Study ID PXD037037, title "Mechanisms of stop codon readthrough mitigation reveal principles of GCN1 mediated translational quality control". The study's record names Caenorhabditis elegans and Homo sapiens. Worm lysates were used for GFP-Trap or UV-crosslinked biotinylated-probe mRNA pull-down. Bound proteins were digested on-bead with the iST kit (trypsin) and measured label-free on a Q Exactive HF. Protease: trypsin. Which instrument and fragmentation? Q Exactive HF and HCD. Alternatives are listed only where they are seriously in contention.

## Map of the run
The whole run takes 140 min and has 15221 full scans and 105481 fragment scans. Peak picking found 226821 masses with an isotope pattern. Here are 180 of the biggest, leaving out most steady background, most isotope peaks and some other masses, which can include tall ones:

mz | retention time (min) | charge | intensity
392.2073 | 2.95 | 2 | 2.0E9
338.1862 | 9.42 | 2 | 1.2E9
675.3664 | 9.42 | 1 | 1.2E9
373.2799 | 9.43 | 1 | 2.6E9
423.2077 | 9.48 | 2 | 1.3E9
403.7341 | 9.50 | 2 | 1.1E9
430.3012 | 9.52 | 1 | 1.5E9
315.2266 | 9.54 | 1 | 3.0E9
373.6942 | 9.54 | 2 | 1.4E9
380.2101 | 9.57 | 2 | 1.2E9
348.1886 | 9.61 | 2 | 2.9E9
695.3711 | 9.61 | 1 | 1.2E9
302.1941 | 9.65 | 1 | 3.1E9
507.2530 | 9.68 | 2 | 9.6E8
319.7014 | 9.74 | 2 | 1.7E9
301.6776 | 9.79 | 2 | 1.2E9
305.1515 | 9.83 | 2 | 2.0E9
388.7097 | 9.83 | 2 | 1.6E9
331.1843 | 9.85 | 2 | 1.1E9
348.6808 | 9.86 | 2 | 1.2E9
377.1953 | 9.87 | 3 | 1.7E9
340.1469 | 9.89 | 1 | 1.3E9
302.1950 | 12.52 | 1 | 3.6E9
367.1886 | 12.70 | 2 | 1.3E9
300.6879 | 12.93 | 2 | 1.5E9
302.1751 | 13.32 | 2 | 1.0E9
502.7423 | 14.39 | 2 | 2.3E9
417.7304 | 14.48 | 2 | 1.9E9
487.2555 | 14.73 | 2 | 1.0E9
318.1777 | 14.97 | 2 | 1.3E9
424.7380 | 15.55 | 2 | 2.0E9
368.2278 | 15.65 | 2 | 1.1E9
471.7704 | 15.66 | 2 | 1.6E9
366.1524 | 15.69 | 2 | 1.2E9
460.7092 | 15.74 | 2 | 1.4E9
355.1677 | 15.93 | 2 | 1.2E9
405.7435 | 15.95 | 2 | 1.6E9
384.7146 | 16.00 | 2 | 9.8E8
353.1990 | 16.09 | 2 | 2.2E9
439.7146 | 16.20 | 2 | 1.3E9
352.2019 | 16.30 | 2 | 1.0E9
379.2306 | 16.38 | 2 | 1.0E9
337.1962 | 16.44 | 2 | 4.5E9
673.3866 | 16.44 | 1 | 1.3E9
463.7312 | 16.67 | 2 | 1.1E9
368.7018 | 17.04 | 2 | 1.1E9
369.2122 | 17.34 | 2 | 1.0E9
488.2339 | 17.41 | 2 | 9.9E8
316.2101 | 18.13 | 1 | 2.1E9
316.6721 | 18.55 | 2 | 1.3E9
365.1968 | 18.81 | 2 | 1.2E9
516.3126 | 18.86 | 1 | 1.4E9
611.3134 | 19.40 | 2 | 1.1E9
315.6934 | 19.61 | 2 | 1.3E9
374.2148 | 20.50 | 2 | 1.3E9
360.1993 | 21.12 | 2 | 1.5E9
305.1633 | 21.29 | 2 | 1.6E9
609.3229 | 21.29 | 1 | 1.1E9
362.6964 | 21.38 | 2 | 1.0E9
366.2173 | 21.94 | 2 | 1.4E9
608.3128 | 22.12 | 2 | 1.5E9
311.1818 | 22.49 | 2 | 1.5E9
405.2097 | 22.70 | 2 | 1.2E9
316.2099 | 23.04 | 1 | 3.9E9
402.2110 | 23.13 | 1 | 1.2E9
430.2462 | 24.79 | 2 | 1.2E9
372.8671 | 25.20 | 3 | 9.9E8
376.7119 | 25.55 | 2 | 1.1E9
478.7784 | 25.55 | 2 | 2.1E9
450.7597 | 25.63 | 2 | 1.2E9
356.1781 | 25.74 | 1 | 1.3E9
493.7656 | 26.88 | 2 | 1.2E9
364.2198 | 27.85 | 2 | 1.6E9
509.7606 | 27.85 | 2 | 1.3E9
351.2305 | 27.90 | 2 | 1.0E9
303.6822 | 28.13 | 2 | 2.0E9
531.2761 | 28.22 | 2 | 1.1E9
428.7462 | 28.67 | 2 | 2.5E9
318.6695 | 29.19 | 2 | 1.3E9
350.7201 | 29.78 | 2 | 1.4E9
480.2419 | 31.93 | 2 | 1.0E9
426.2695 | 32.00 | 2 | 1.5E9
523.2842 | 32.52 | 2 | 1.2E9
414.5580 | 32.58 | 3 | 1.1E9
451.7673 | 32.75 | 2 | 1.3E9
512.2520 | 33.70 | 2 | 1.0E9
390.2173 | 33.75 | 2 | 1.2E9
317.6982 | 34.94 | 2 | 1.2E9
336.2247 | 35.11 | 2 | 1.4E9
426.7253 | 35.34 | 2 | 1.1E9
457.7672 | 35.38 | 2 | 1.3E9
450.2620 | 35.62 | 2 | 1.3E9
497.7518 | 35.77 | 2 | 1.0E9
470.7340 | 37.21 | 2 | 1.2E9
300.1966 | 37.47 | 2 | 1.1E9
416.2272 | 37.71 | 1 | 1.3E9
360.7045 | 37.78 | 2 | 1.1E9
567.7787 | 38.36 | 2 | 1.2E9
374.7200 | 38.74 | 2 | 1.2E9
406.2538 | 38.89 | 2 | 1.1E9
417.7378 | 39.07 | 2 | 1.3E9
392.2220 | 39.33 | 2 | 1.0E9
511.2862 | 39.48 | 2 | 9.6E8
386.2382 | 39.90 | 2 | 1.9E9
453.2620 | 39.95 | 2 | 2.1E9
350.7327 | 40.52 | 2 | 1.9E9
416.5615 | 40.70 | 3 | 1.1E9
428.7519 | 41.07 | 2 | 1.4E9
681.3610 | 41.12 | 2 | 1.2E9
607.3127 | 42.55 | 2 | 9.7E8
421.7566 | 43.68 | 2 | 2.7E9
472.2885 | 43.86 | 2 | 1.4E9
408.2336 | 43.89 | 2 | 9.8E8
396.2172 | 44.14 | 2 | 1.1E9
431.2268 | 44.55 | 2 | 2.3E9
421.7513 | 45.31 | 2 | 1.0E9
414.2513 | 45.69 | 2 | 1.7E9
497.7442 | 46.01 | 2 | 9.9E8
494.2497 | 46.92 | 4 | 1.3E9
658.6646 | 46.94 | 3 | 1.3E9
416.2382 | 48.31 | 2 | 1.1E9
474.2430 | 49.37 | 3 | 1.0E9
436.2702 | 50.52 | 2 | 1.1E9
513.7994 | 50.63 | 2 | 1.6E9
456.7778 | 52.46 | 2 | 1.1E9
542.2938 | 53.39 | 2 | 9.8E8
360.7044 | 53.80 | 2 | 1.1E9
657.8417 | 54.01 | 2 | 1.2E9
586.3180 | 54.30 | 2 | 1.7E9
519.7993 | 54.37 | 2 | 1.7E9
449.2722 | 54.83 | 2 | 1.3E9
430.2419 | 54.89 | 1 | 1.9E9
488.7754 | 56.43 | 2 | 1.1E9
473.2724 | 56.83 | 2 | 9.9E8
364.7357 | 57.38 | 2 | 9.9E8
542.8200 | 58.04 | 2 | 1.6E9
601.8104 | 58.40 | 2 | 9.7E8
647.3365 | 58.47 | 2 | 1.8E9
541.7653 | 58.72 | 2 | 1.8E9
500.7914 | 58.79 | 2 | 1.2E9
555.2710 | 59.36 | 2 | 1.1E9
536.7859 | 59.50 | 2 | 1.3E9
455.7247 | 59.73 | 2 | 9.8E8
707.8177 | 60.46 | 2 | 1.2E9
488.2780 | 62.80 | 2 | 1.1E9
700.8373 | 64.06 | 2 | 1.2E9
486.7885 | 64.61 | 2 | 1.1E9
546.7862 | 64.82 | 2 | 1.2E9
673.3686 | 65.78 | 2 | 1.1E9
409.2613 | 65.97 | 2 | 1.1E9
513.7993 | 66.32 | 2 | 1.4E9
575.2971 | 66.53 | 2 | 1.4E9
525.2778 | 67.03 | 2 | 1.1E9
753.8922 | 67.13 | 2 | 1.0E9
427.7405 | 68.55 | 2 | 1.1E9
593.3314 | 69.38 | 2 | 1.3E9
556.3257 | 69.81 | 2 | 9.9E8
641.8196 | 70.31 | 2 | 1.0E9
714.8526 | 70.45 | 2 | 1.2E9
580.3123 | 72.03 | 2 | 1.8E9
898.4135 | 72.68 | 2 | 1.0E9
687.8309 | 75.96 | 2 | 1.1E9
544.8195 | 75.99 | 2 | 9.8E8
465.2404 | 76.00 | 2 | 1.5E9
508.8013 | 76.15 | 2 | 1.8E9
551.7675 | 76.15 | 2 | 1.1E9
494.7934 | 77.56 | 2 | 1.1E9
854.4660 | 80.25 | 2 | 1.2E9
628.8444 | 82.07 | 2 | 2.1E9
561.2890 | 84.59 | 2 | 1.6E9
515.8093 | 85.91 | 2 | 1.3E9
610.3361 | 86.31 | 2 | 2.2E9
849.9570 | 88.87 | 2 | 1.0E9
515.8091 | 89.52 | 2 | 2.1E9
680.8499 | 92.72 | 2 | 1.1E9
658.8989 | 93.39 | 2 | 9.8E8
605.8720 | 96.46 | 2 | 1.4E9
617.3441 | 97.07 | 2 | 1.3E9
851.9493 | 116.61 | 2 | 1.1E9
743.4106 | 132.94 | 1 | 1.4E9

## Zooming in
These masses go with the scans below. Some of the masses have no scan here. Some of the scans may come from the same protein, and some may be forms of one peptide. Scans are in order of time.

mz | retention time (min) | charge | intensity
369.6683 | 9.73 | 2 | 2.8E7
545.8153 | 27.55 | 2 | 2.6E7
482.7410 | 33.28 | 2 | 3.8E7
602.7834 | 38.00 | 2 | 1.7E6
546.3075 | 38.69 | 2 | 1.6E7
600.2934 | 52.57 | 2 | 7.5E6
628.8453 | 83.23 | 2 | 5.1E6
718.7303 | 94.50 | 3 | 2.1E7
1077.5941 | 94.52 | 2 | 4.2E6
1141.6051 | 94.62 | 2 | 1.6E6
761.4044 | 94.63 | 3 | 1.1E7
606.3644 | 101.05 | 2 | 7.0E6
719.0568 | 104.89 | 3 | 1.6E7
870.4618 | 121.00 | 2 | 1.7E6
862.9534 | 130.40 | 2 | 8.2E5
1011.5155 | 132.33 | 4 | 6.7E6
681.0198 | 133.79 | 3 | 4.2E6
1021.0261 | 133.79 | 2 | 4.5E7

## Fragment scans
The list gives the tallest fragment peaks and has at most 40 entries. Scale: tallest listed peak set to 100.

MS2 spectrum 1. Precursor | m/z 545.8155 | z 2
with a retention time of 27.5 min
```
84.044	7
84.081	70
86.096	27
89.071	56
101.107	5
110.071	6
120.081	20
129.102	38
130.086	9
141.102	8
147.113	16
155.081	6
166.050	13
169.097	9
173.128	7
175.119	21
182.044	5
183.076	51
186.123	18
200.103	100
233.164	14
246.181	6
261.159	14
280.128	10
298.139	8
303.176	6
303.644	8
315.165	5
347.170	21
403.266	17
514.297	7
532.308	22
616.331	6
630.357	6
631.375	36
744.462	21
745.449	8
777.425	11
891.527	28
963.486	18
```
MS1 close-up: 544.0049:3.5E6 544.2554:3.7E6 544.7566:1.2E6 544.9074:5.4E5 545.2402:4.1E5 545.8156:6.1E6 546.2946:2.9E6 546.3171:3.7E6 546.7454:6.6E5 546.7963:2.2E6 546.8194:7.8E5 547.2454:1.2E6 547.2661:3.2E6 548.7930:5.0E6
Potential peptides: {"AQFLVEK(cam)AK": "moderate, 75%"}
Source protein: Prohibitin-2 (PHB2, Q99623, Homo sapiens), if the peptide is right
Marked peaks: 147.113 y1, 403.266 y3, 532.308 y4, 631.375 y5, 744.462 y6, 891.527 y7, 200.103 b2, 347.170 b3, 129.102 y1-H2O, 130.086 y1-NH3, 514.297 y4-H2O, 183.076 b2-NH3, 233.164 internal-FL-CO, 261.159 internal-FL, 315.165 internal-EK(cam), 84.044 imm(E-H2O), 84.081 imm(K-NH3), 86.096 imm(L/I), 101.107 imm(K), 120.081 imm(F)

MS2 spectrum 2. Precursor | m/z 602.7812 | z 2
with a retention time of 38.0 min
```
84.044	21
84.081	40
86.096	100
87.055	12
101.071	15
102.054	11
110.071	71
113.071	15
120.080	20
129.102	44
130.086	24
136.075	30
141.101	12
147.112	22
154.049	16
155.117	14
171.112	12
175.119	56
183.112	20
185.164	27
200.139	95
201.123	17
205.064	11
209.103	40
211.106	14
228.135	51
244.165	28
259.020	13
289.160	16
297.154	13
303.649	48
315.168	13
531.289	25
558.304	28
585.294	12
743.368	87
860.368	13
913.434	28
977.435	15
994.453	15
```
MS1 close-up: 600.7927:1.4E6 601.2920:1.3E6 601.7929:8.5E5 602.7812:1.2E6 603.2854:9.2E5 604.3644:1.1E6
Potential peptides: {"NLSM(ox)PDLENR": "very high, 99%"}
Source protein: Beta-2-syntrophin (SNTB2, Q13425, Homo sapiens)
Marked peaks: 175.119 y1, 289.160 y2, 531.289 y4, 743.368 y6, 977.435 y8, 228.135 b2, 315.168 b3, 913.434 y8-CH4SO, 211.106 b2-NH3, 297.154 b3-H2O, 87.055 a1, 200.139 a2, 183.112 internal-LS-H2O, 201.123 internal-LS, 84.044 imm(E-H2O), 86.096 imm(L/I), 102.054 imm(E)

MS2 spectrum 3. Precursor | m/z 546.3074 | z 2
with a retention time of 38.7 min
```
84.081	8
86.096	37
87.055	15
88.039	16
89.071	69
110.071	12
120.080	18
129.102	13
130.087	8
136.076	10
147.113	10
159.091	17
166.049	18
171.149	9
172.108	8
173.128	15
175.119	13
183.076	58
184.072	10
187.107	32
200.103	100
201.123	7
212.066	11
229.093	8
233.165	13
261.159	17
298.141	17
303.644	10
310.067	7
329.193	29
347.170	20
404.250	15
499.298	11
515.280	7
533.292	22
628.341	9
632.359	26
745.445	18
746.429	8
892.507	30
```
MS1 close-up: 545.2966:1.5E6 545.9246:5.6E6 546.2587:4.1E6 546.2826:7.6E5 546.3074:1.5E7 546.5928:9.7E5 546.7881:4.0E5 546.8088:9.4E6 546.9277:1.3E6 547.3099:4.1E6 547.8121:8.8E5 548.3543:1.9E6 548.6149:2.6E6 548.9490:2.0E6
Potential peptides: {"AQFLVEK(cm)AK": "moderate, 75%"}
Source protein: Prohibitin-2 (PHB2, Q99623, Homo sapiens), if the peptide is right
Marked peaks: 147.113 y1, 404.250 y3, 533.292 y4, 632.359 y5, 745.445 y6, 892.507 y7, 200.103 b2, 347.170 b3, 129.102 y1-H2O, 130.087 y1-NH3, 201.123 y2-NH3, 515.280 y4-H2O, 183.076 b2-NH3, 172.108 a2, 233.165 internal-FL-CO, 261.159 internal-FL, 84.081 imm(K-NH3), 86.096 imm(L/I), 120.080 imm(F)

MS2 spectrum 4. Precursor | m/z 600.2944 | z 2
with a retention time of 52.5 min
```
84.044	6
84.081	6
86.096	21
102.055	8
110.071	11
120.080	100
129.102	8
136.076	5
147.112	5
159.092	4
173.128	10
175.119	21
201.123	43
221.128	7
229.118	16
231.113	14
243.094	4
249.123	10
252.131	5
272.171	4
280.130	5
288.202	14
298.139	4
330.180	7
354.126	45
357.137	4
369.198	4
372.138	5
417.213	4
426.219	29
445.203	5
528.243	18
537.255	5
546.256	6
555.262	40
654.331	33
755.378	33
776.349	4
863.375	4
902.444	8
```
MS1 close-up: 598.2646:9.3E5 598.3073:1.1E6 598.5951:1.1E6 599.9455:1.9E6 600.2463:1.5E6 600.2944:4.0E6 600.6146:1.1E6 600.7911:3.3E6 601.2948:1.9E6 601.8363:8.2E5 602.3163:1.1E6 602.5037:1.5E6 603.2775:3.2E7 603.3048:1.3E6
Potential peptides: {"E(-h2o)SVFTVEGGHR": "low, 45%", "ES(-h2o)VFTVEGGHR": "low, 45%"}
The site of the modification is ambiguous.
Source protein: Prohibitin-2 (PHB2, Q99623, Homo sapiens)
Marked peaks for the first candidate: 175.119 y1, 369.198 y3, 426.219 y4, 555.262 y5, 654.331 y6, 755.378 y7, 902.444 y8, 298.139 b3, 445.203 b4, 546.256 b5, 537.255 y5-H2O, 280.130 b3-H2O, 528.243 b5-H2O, 84.044 a1, 417.213 a4, 173.128 internal-TV-CO, 201.123 internal-TV, 221.128 internal-FT-CO, 229.118 internal-VE, 231.113 internal-FT-H2O, 249.123 internal-FT, 102.055 imm(E), 110.071 imm(H), 120.080 imm(F)

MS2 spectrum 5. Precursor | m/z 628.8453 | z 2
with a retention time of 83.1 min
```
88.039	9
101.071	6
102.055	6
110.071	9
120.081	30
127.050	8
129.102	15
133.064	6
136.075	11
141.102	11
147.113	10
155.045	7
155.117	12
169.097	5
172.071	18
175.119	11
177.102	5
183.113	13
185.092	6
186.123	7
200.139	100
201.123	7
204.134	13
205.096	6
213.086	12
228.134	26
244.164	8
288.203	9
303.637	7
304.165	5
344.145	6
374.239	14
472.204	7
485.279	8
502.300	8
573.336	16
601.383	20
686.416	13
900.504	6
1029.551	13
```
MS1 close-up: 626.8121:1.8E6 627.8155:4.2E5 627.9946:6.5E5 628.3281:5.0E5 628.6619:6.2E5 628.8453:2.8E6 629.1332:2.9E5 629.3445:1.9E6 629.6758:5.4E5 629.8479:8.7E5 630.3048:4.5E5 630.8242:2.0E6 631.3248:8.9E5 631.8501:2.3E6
Potential peptides: {"NIEDVIAQGIGK": "very high, 99%"}
Source protein: Large ribosomal subunit protein P2 (RPLP2, P05387, Homo sapiens)
Marked peaks: 147.113 y1, 204.134 y2, 374.239 y4, 502.300 y5, 573.336 y6, 686.416 y7, 1029.551 y10, 228.134 b2, 472.204 b4, 129.102 y1-H2O, 186.123 y2-H2O, 200.139 a2, 344.145 internal-EDV, 88.039 imm(D), 101.071 imm(Q), 102.055 imm(E)

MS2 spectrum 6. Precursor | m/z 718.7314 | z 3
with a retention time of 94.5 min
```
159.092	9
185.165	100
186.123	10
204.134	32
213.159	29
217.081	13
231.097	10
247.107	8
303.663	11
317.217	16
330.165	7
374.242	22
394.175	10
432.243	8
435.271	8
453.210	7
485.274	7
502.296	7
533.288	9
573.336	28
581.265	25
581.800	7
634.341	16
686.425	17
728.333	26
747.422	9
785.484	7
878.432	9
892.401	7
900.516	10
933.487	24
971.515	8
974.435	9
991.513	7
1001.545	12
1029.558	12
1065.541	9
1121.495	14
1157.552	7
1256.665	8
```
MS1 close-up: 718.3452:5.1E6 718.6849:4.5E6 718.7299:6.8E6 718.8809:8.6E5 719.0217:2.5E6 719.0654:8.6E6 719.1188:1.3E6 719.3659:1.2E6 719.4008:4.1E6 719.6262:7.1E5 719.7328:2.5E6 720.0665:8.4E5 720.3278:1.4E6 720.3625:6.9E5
Relative to scan 5, the neutral mass is about 897.50 Da heavier. Recurring here: that scan's y2, y4, y5, y6, y7 and y10.
Potential peptides: {"VISELNGK(cam)NIEDVIAQGIGK": "moderate, 65%"}
Source protein: Large ribosomal subunit protein P2 (RPLP2, P05387, Homo sapiens), if the peptide is right
Marked peaks: 204.134 y2, 317.217 y3, 374.242 y4, 502.296 y5, 573.336 y6, 686.425 y7, 785.484 y8, 900.516 y9, 1029.558 y10, 1256.665 y12, 971.515 y18(2+), 213.159 b2, 186.123 y2-H2O, 485.274 y5-NH3, 185.165 a2, 217.081 internal-SE, 330.165 internal-ISE

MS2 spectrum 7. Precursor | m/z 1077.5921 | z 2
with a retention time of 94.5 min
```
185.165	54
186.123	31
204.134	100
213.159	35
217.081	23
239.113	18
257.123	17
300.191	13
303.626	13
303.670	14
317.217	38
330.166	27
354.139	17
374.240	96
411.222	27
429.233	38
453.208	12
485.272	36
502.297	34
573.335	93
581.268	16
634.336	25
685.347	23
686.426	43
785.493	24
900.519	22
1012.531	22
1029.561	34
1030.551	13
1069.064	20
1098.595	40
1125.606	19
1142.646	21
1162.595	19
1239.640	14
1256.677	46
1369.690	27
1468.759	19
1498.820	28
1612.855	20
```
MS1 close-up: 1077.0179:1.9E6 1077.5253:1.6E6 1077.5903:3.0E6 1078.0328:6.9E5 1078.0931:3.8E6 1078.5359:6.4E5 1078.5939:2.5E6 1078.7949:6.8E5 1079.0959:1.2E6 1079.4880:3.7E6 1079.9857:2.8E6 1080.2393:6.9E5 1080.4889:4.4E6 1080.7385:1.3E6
Against scan 5, this peptide measures about 897.49 Da heavier. Recurring here: scan 5's y2, y4, y5, y6, y7 and y10. Moved by the same mass: that scan's b4 to 1369.690 (b12 here).
Potential peptides: {"VISELNGK(cam)NIEDVIAQGIGK": "moderate, 75%"}
Source protein: Large ribosomal subunit protein P2 (RPLP2, P05387, Homo sapiens), if the peptide is right
Marked peaks: 204.134 y2, 317.217 y3, 374.240 y4, 502.297 y5, 573.335 y6, 686.426 y7, 785.493 y8, 900.519 y9, 1029.561 y10, 1142.646 y11, 1256.677 y12, 1498.820 y14, 1612.855 y15, 213.159 b2, 300.191 b3, 429.233 b4, 1012.531 b9, 1369.690 b12, 685.347 b12(2+), 1468.759 b13, 186.123 y2-H2O, 485.272 y5-NH3, 1239.640 y12-NH3, 411.222 b4-H2O, 185.165 a2, 1069.064 precursor-NH3(2+), 217.081 internal-SE, 257.123 internal-AQG, 330.166 internal-ISE

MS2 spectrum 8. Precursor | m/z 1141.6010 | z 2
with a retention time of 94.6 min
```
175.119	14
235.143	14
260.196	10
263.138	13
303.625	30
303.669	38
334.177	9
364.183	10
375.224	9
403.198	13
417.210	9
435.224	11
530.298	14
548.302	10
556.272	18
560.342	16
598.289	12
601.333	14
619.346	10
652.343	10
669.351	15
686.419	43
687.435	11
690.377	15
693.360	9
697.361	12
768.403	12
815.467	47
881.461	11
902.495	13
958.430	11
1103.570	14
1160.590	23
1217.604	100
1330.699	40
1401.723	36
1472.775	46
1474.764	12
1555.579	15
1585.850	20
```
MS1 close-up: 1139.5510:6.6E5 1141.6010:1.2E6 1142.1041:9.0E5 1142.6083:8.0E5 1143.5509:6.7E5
Potential peptides: {"YVASYLLAALGGNSSPSAK(cam)DIK": "high, 90%"}
Source protein: Large ribosomal subunit protein P2 (RPLP2, P05387, Homo sapiens)
Marked peaks: 260.196 y2, 375.224 y3, 560.342 y4, 815.467 y7, 902.495 y8, 1103.570 y10, 1160.590 y11, 1217.604 y12, 1330.699 y13, 1401.723 y14, 1472.775 y15, 1585.850 y16, 263.138 b2, 334.177 b3, 697.361 b6, 881.461 b8, 403.198 b4-H2O, 235.143 a2, 435.224 internal-ASYL, 556.272 internal-PSAK(cam)D

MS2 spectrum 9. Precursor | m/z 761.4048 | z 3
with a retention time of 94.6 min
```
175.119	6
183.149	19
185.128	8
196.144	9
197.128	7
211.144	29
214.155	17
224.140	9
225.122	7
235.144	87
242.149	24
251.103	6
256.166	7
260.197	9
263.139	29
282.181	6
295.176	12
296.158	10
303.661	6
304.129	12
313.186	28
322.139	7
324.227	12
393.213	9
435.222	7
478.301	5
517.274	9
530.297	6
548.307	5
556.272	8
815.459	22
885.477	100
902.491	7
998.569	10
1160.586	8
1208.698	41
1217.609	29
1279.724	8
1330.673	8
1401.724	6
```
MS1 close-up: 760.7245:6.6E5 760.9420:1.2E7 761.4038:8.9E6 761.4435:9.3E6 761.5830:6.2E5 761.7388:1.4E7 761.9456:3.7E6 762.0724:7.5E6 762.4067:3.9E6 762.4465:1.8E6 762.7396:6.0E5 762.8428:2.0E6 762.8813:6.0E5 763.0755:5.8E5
Potential peptides: {"YVASYLLAALGGNSSPSAK(cam)DIK": "very low, 35%"}
Source protein: Large ribosomal subunit protein P2 (RPLP2, P05387, Homo sapiens), if the peptide is right
Marked peaks: 260.197 y2, 815.459 y7, 902.491 y8, 1160.586 y11, 1217.609 y12, 1401.724 y14, 263.139 b2, 235.144 a2, 185.128 internal-LA, 242.149 internal-ALG, 251.103 internal-SY, 256.166 internal-LAA, 304.129 internal-ASY-H2O, 313.186 internal-AALG, 322.139 internal-ASY, 435.222 internal-ASYL, 556.272 internal-PSAK(cam)D

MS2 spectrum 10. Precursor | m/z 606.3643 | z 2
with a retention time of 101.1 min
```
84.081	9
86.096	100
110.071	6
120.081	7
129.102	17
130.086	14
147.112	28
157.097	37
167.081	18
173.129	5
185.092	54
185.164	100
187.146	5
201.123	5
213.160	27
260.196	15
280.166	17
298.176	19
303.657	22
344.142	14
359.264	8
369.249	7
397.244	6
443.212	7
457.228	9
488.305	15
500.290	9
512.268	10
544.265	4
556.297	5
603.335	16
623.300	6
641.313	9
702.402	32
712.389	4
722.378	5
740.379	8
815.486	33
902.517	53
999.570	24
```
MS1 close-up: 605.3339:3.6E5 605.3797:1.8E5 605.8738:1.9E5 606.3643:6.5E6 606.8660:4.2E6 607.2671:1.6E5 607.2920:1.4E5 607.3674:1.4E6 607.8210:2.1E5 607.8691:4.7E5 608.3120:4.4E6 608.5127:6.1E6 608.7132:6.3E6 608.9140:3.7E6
Potential peptides: {"VLPSIVN(deam)EVLK": "very high, 99%"}
Source protein: Prohibitin-2 (PHB2, Q99623, Homo sapiens)
Marked peaks: 147.112 y1, 260.196 y2, 359.264 y3, 488.305 y4, 603.335 y5, 702.402 y6, 815.486 y7, 902.517 y8, 999.570 y9, 500.290 y9(2+), 213.160 b2, 397.244 b4, 129.102 y1-H2O, 130.086 y1-NH3, 185.164 a2, 369.249 a4, 157.097 internal-PS-CO, 167.081 internal-PS-H2O, 173.129 internal-SI-CO, 185.092 internal-PS, 201.123 internal-SI, 280.166 internal-LPS-H2O, 298.176 internal-LPS, 344.142 internal-VN(deam)E, 443.212 internal-VN(deam)EV, 457.228 internal-IVN(deam)E, 512.268 internal-PSIVN(deam), 641.313 internal-PSIVN(deam)E, 84.081 imm(K-NH3), 86.096 imm(L/I)

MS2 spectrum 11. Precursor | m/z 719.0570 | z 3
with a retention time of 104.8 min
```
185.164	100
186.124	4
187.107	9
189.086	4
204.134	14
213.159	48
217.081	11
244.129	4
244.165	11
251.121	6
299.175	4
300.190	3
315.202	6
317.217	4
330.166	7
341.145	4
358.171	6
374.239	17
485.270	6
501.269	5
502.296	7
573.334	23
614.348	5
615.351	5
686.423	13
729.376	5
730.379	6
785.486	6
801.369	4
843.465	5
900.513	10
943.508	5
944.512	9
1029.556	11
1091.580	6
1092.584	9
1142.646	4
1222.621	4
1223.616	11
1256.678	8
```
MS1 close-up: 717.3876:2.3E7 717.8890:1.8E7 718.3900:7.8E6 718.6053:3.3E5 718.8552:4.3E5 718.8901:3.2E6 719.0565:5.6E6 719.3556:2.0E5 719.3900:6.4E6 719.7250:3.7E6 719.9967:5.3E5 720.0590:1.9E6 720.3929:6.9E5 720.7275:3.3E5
Against scan 5, this peptide measures about 898.47 Da heavier. The peaks in common include scan 5's y2, y4, y5, y6, y7 and y10.
Potential peptides: {"VISELNGK(cm)NIEDVIAQGIGK": "moderate, 70%"}
Source protein: Large ribosomal subunit protein P2 (RPLP2, P05387, Homo sapiens), if the peptide is right
Marked peaks: 204.134 y2, 317.217 y3, 374.239 y4, 502.296 y5, 573.334 y6, 686.423 y7, 785.486 y8, 900.513 y9, 1029.556 y10, 1142.646 y11, 1256.678 y12, 213.159 b2, 300.190 b3, 186.124 y2-H2O, 187.107 y2-NH3, 485.270 y5-NH3, 185.164 a2, 189.086 internal-SE-CO, 217.081 internal-SE, 244.129 internal-GK(cm), 330.166 internal-ISE, 358.171 internal-NGK(cm)

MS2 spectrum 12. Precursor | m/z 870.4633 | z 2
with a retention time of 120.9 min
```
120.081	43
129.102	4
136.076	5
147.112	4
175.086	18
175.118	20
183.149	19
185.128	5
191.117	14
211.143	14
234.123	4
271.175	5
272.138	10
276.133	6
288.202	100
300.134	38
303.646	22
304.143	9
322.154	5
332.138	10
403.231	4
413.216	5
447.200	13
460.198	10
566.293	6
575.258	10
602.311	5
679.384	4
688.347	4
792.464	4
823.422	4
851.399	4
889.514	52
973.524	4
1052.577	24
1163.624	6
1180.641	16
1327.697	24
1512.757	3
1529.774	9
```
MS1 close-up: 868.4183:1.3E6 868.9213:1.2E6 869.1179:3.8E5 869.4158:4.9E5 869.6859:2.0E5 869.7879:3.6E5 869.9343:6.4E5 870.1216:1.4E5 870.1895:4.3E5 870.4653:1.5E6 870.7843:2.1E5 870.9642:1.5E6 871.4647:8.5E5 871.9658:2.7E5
Potential peptides: {"IPW(ox)FQYPIIYDIR": "high, 90%"}
Source protein: Prohibitin-2 (PHB2, Q99623, Homo sapiens) (or a close relative)
Marked peaks: 175.118 y1, 288.202 y2, 403.231 y3, 566.293 y4, 679.384 y5, 792.464 y6, 889.514 y7, 1052.577 y8, 1180.641 y9, 1327.697 y10, 1529.774 y11, 211.143 b2, 413.216 b3, 688.347 b5, 851.399 b6, 271.175 y2-NH3, 1163.624 y9-NH3, 1512.757 y11-NH3, 183.149 a2, 272.138 internal-PW(ox)-CO, 276.133 internal-FQ, 300.134 internal-PW(ox), 447.200 internal-PW(ox)F, 575.258 internal-PW(ox)FQ, 120.081 imm(F), 136.076 imm(Y)

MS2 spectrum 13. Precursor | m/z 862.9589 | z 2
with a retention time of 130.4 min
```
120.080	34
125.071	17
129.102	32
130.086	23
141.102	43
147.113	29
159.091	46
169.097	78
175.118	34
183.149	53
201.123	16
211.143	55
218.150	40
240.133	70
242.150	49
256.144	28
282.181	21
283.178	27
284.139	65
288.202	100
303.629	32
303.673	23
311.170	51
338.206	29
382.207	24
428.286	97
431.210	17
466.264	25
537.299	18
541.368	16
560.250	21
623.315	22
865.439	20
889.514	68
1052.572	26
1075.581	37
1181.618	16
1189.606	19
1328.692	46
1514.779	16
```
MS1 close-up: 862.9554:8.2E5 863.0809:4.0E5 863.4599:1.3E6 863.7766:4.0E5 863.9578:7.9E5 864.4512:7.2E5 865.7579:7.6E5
Against scan 12, the neutral mass is about 15.01 Da lighter. The peaks in common include scan 12's b2, y1, y2, y7 and y8. Moved by the same mass: that scan's y11 to 1514.779.
Potential peptides: {"IPWFQ(deam)YPIIYDIR": "very high, 99%"}
Source protein: Prohibitin-2 (PHB2, Q99623, Homo sapiens) (or a close relative)
Marked peaks: 175.118 y1, 288.202 y2, 889.514 y7, 1052.572 y8, 1181.618 y9, 1328.692 y10, 1514.779 y11, 211.143 b2, 183.149 a2, 431.210 internal-PWF, 560.250 internal-PWFQ(deam), 120.080 imm(F), 159.091 imm(W)

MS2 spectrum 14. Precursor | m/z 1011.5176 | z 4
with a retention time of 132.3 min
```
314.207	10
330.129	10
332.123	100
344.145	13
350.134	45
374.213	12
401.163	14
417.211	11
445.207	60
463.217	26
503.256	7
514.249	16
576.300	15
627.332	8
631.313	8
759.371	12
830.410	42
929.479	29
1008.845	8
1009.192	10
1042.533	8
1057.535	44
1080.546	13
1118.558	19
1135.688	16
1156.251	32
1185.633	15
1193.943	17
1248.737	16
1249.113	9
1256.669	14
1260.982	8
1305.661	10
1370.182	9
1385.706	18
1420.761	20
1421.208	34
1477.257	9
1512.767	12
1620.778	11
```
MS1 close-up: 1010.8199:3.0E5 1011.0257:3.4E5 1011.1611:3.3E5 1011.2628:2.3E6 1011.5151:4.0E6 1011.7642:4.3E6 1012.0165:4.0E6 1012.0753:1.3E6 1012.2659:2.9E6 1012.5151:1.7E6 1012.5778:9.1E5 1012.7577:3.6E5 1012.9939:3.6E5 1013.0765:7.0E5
Potential peptides: {"DFSLILDDVAITELSFSREYTAAVEAKQVAQQEAQR with an M+1 precursor": "very high, 99%"}
Source protein: Prohibitin-2 (PHB2, Q99623, Homo sapiens)
Marked peaks: 374.213 y3, 503.256 y4, 631.313 y5, 759.371 y6, 830.410 y7, 929.479 y8, 1057.535 y9, 1185.633 y10, 1256.669 y11, 1385.706 y12, 1249.113 y22(2+), 1305.661 y23(2+), 1370.182 y24(2+), 1477.257 y26(2+), 1512.767 y27(2+), 1008.845 y27(3+), 1118.558 y30(3+), 1156.251 y31(3+), 1193.943 y32(3+), 350.134 b3, 463.217 b4, 576.300 b5, 332.123 b3-H2O, 445.207 b4-H2O, 314.207 internal-SLI, 330.129 internal-DDV, 344.145 internal-LDD, 401.163 internal-DDVA

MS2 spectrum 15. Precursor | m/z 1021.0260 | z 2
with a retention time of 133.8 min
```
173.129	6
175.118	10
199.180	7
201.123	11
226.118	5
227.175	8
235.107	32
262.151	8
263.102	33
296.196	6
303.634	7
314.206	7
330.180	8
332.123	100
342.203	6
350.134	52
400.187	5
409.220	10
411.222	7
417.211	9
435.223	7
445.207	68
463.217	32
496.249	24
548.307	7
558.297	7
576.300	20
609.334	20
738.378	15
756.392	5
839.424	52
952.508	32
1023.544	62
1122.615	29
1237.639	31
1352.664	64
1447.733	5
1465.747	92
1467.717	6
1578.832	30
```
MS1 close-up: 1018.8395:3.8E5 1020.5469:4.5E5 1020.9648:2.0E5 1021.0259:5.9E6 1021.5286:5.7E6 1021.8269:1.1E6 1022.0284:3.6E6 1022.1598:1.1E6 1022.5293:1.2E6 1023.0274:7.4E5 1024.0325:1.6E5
Potential peptides: {"DFSLILDDVAITELSFSR": "very high, 99%"}
Source protein: Prohibitin-2 (PHB2, Q99623, Homo sapiens)
Marked peaks: 175.118 y1, 262.151 y2, 409.220 y3, 496.249 y4, 609.334 y5, 738.378 y6, 839.424 y7, 952.508 y8, 1023.544 y9, 1122.615 y10, 1237.639 y11, 1352.664 y12, 1465.747 y13, 1578.832 y14, 263.102 b2, 350.134 b3, 463.217 b4, 576.300 b5, 1447.733 y13-H2O, 332.123 b3-H2O, 445.207 b4-H2O, 235.107 a2, 435.223 a4, 548.307 a5, 173.129 internal-SL-CO, 199.180 internal-LI-CO, 201.123 internal-SL, 227.175 internal-LI, 296.196 internal-SLI-H2O, 314.206 internal-SLI, 342.203 internal-ILD

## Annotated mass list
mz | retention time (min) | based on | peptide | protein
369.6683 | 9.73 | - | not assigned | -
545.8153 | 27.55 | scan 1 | AQFLVEK(cam)AK (uncertain) | PHB2, if the peptide is right
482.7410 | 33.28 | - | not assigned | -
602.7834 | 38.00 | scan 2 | NLSM(ox)PDLENR | SNTB2
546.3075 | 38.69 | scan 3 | AQFLVEK(cm)AK (uncertain) | PHB2, if the peptide is right
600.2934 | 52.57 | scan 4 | E(-h2o)SVFTVEGGHR (site uncertain) | PHB2
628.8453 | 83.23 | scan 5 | NIEDVIAQGIGK | RPLP2
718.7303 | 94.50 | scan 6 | VISELNGK(cam)NIEDVIAQGIGK (uncertain) | RPLP2, if the peptide is right
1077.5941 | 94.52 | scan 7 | VISELNGK(cam)NIEDVIAQGIGK (uncertain) | RPLP2, if the peptide is right
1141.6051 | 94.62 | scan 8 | YVASYLLAALGGNSSPSAK(cam)DIK | RPLP2
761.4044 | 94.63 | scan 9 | YVASYLLAALGGNSSPSAK(cam)DIK (only a guess) | RPLP2, if the peptide is right
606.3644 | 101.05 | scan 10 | VLPSIVN(deam)EVLK | PHB2
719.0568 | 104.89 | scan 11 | VISELNGK(cm)NIEDVIAQGIGK (uncertain) | RPLP2, if the peptide is right
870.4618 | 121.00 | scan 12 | IPW(ox)FQYPIIYDIR | PHB2 (or a close relative)
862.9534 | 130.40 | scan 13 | IPWFQ(deam)YPIIYDIR | PHB2 (or a close relative)
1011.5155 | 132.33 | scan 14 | DFSLILDDVAITELSFSREYTAAVEAKQVAQQEAQR with an M+1 precursor | PHB2
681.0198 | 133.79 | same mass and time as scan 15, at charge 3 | DFSLILDDVAITELSFSR | PHB2
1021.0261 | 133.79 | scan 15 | DFSLILDDVAITELSFSR | PHB2

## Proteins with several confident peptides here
- Scans 4, 10, 12, 13, 14 and 15: 5 peptides of Prohibitin-2 (PHB2, Q99623, Homo sapiens). These scans cover residues 38-48, 72-84, 132-142 and 174-209 of its 299 residues. 1 of the peptides could also come from a close relative. Scans 1 and 3 may belong here too.
- Scans 5 and 8: 2 peptides of Large ribosomal subunit protein P2 (RPLP2, P05387, Homo sapiens). These scans cover residues 3-24 and 50-61 of its 115 residues. Scans 6, 7, 9 and 11 may belong here too.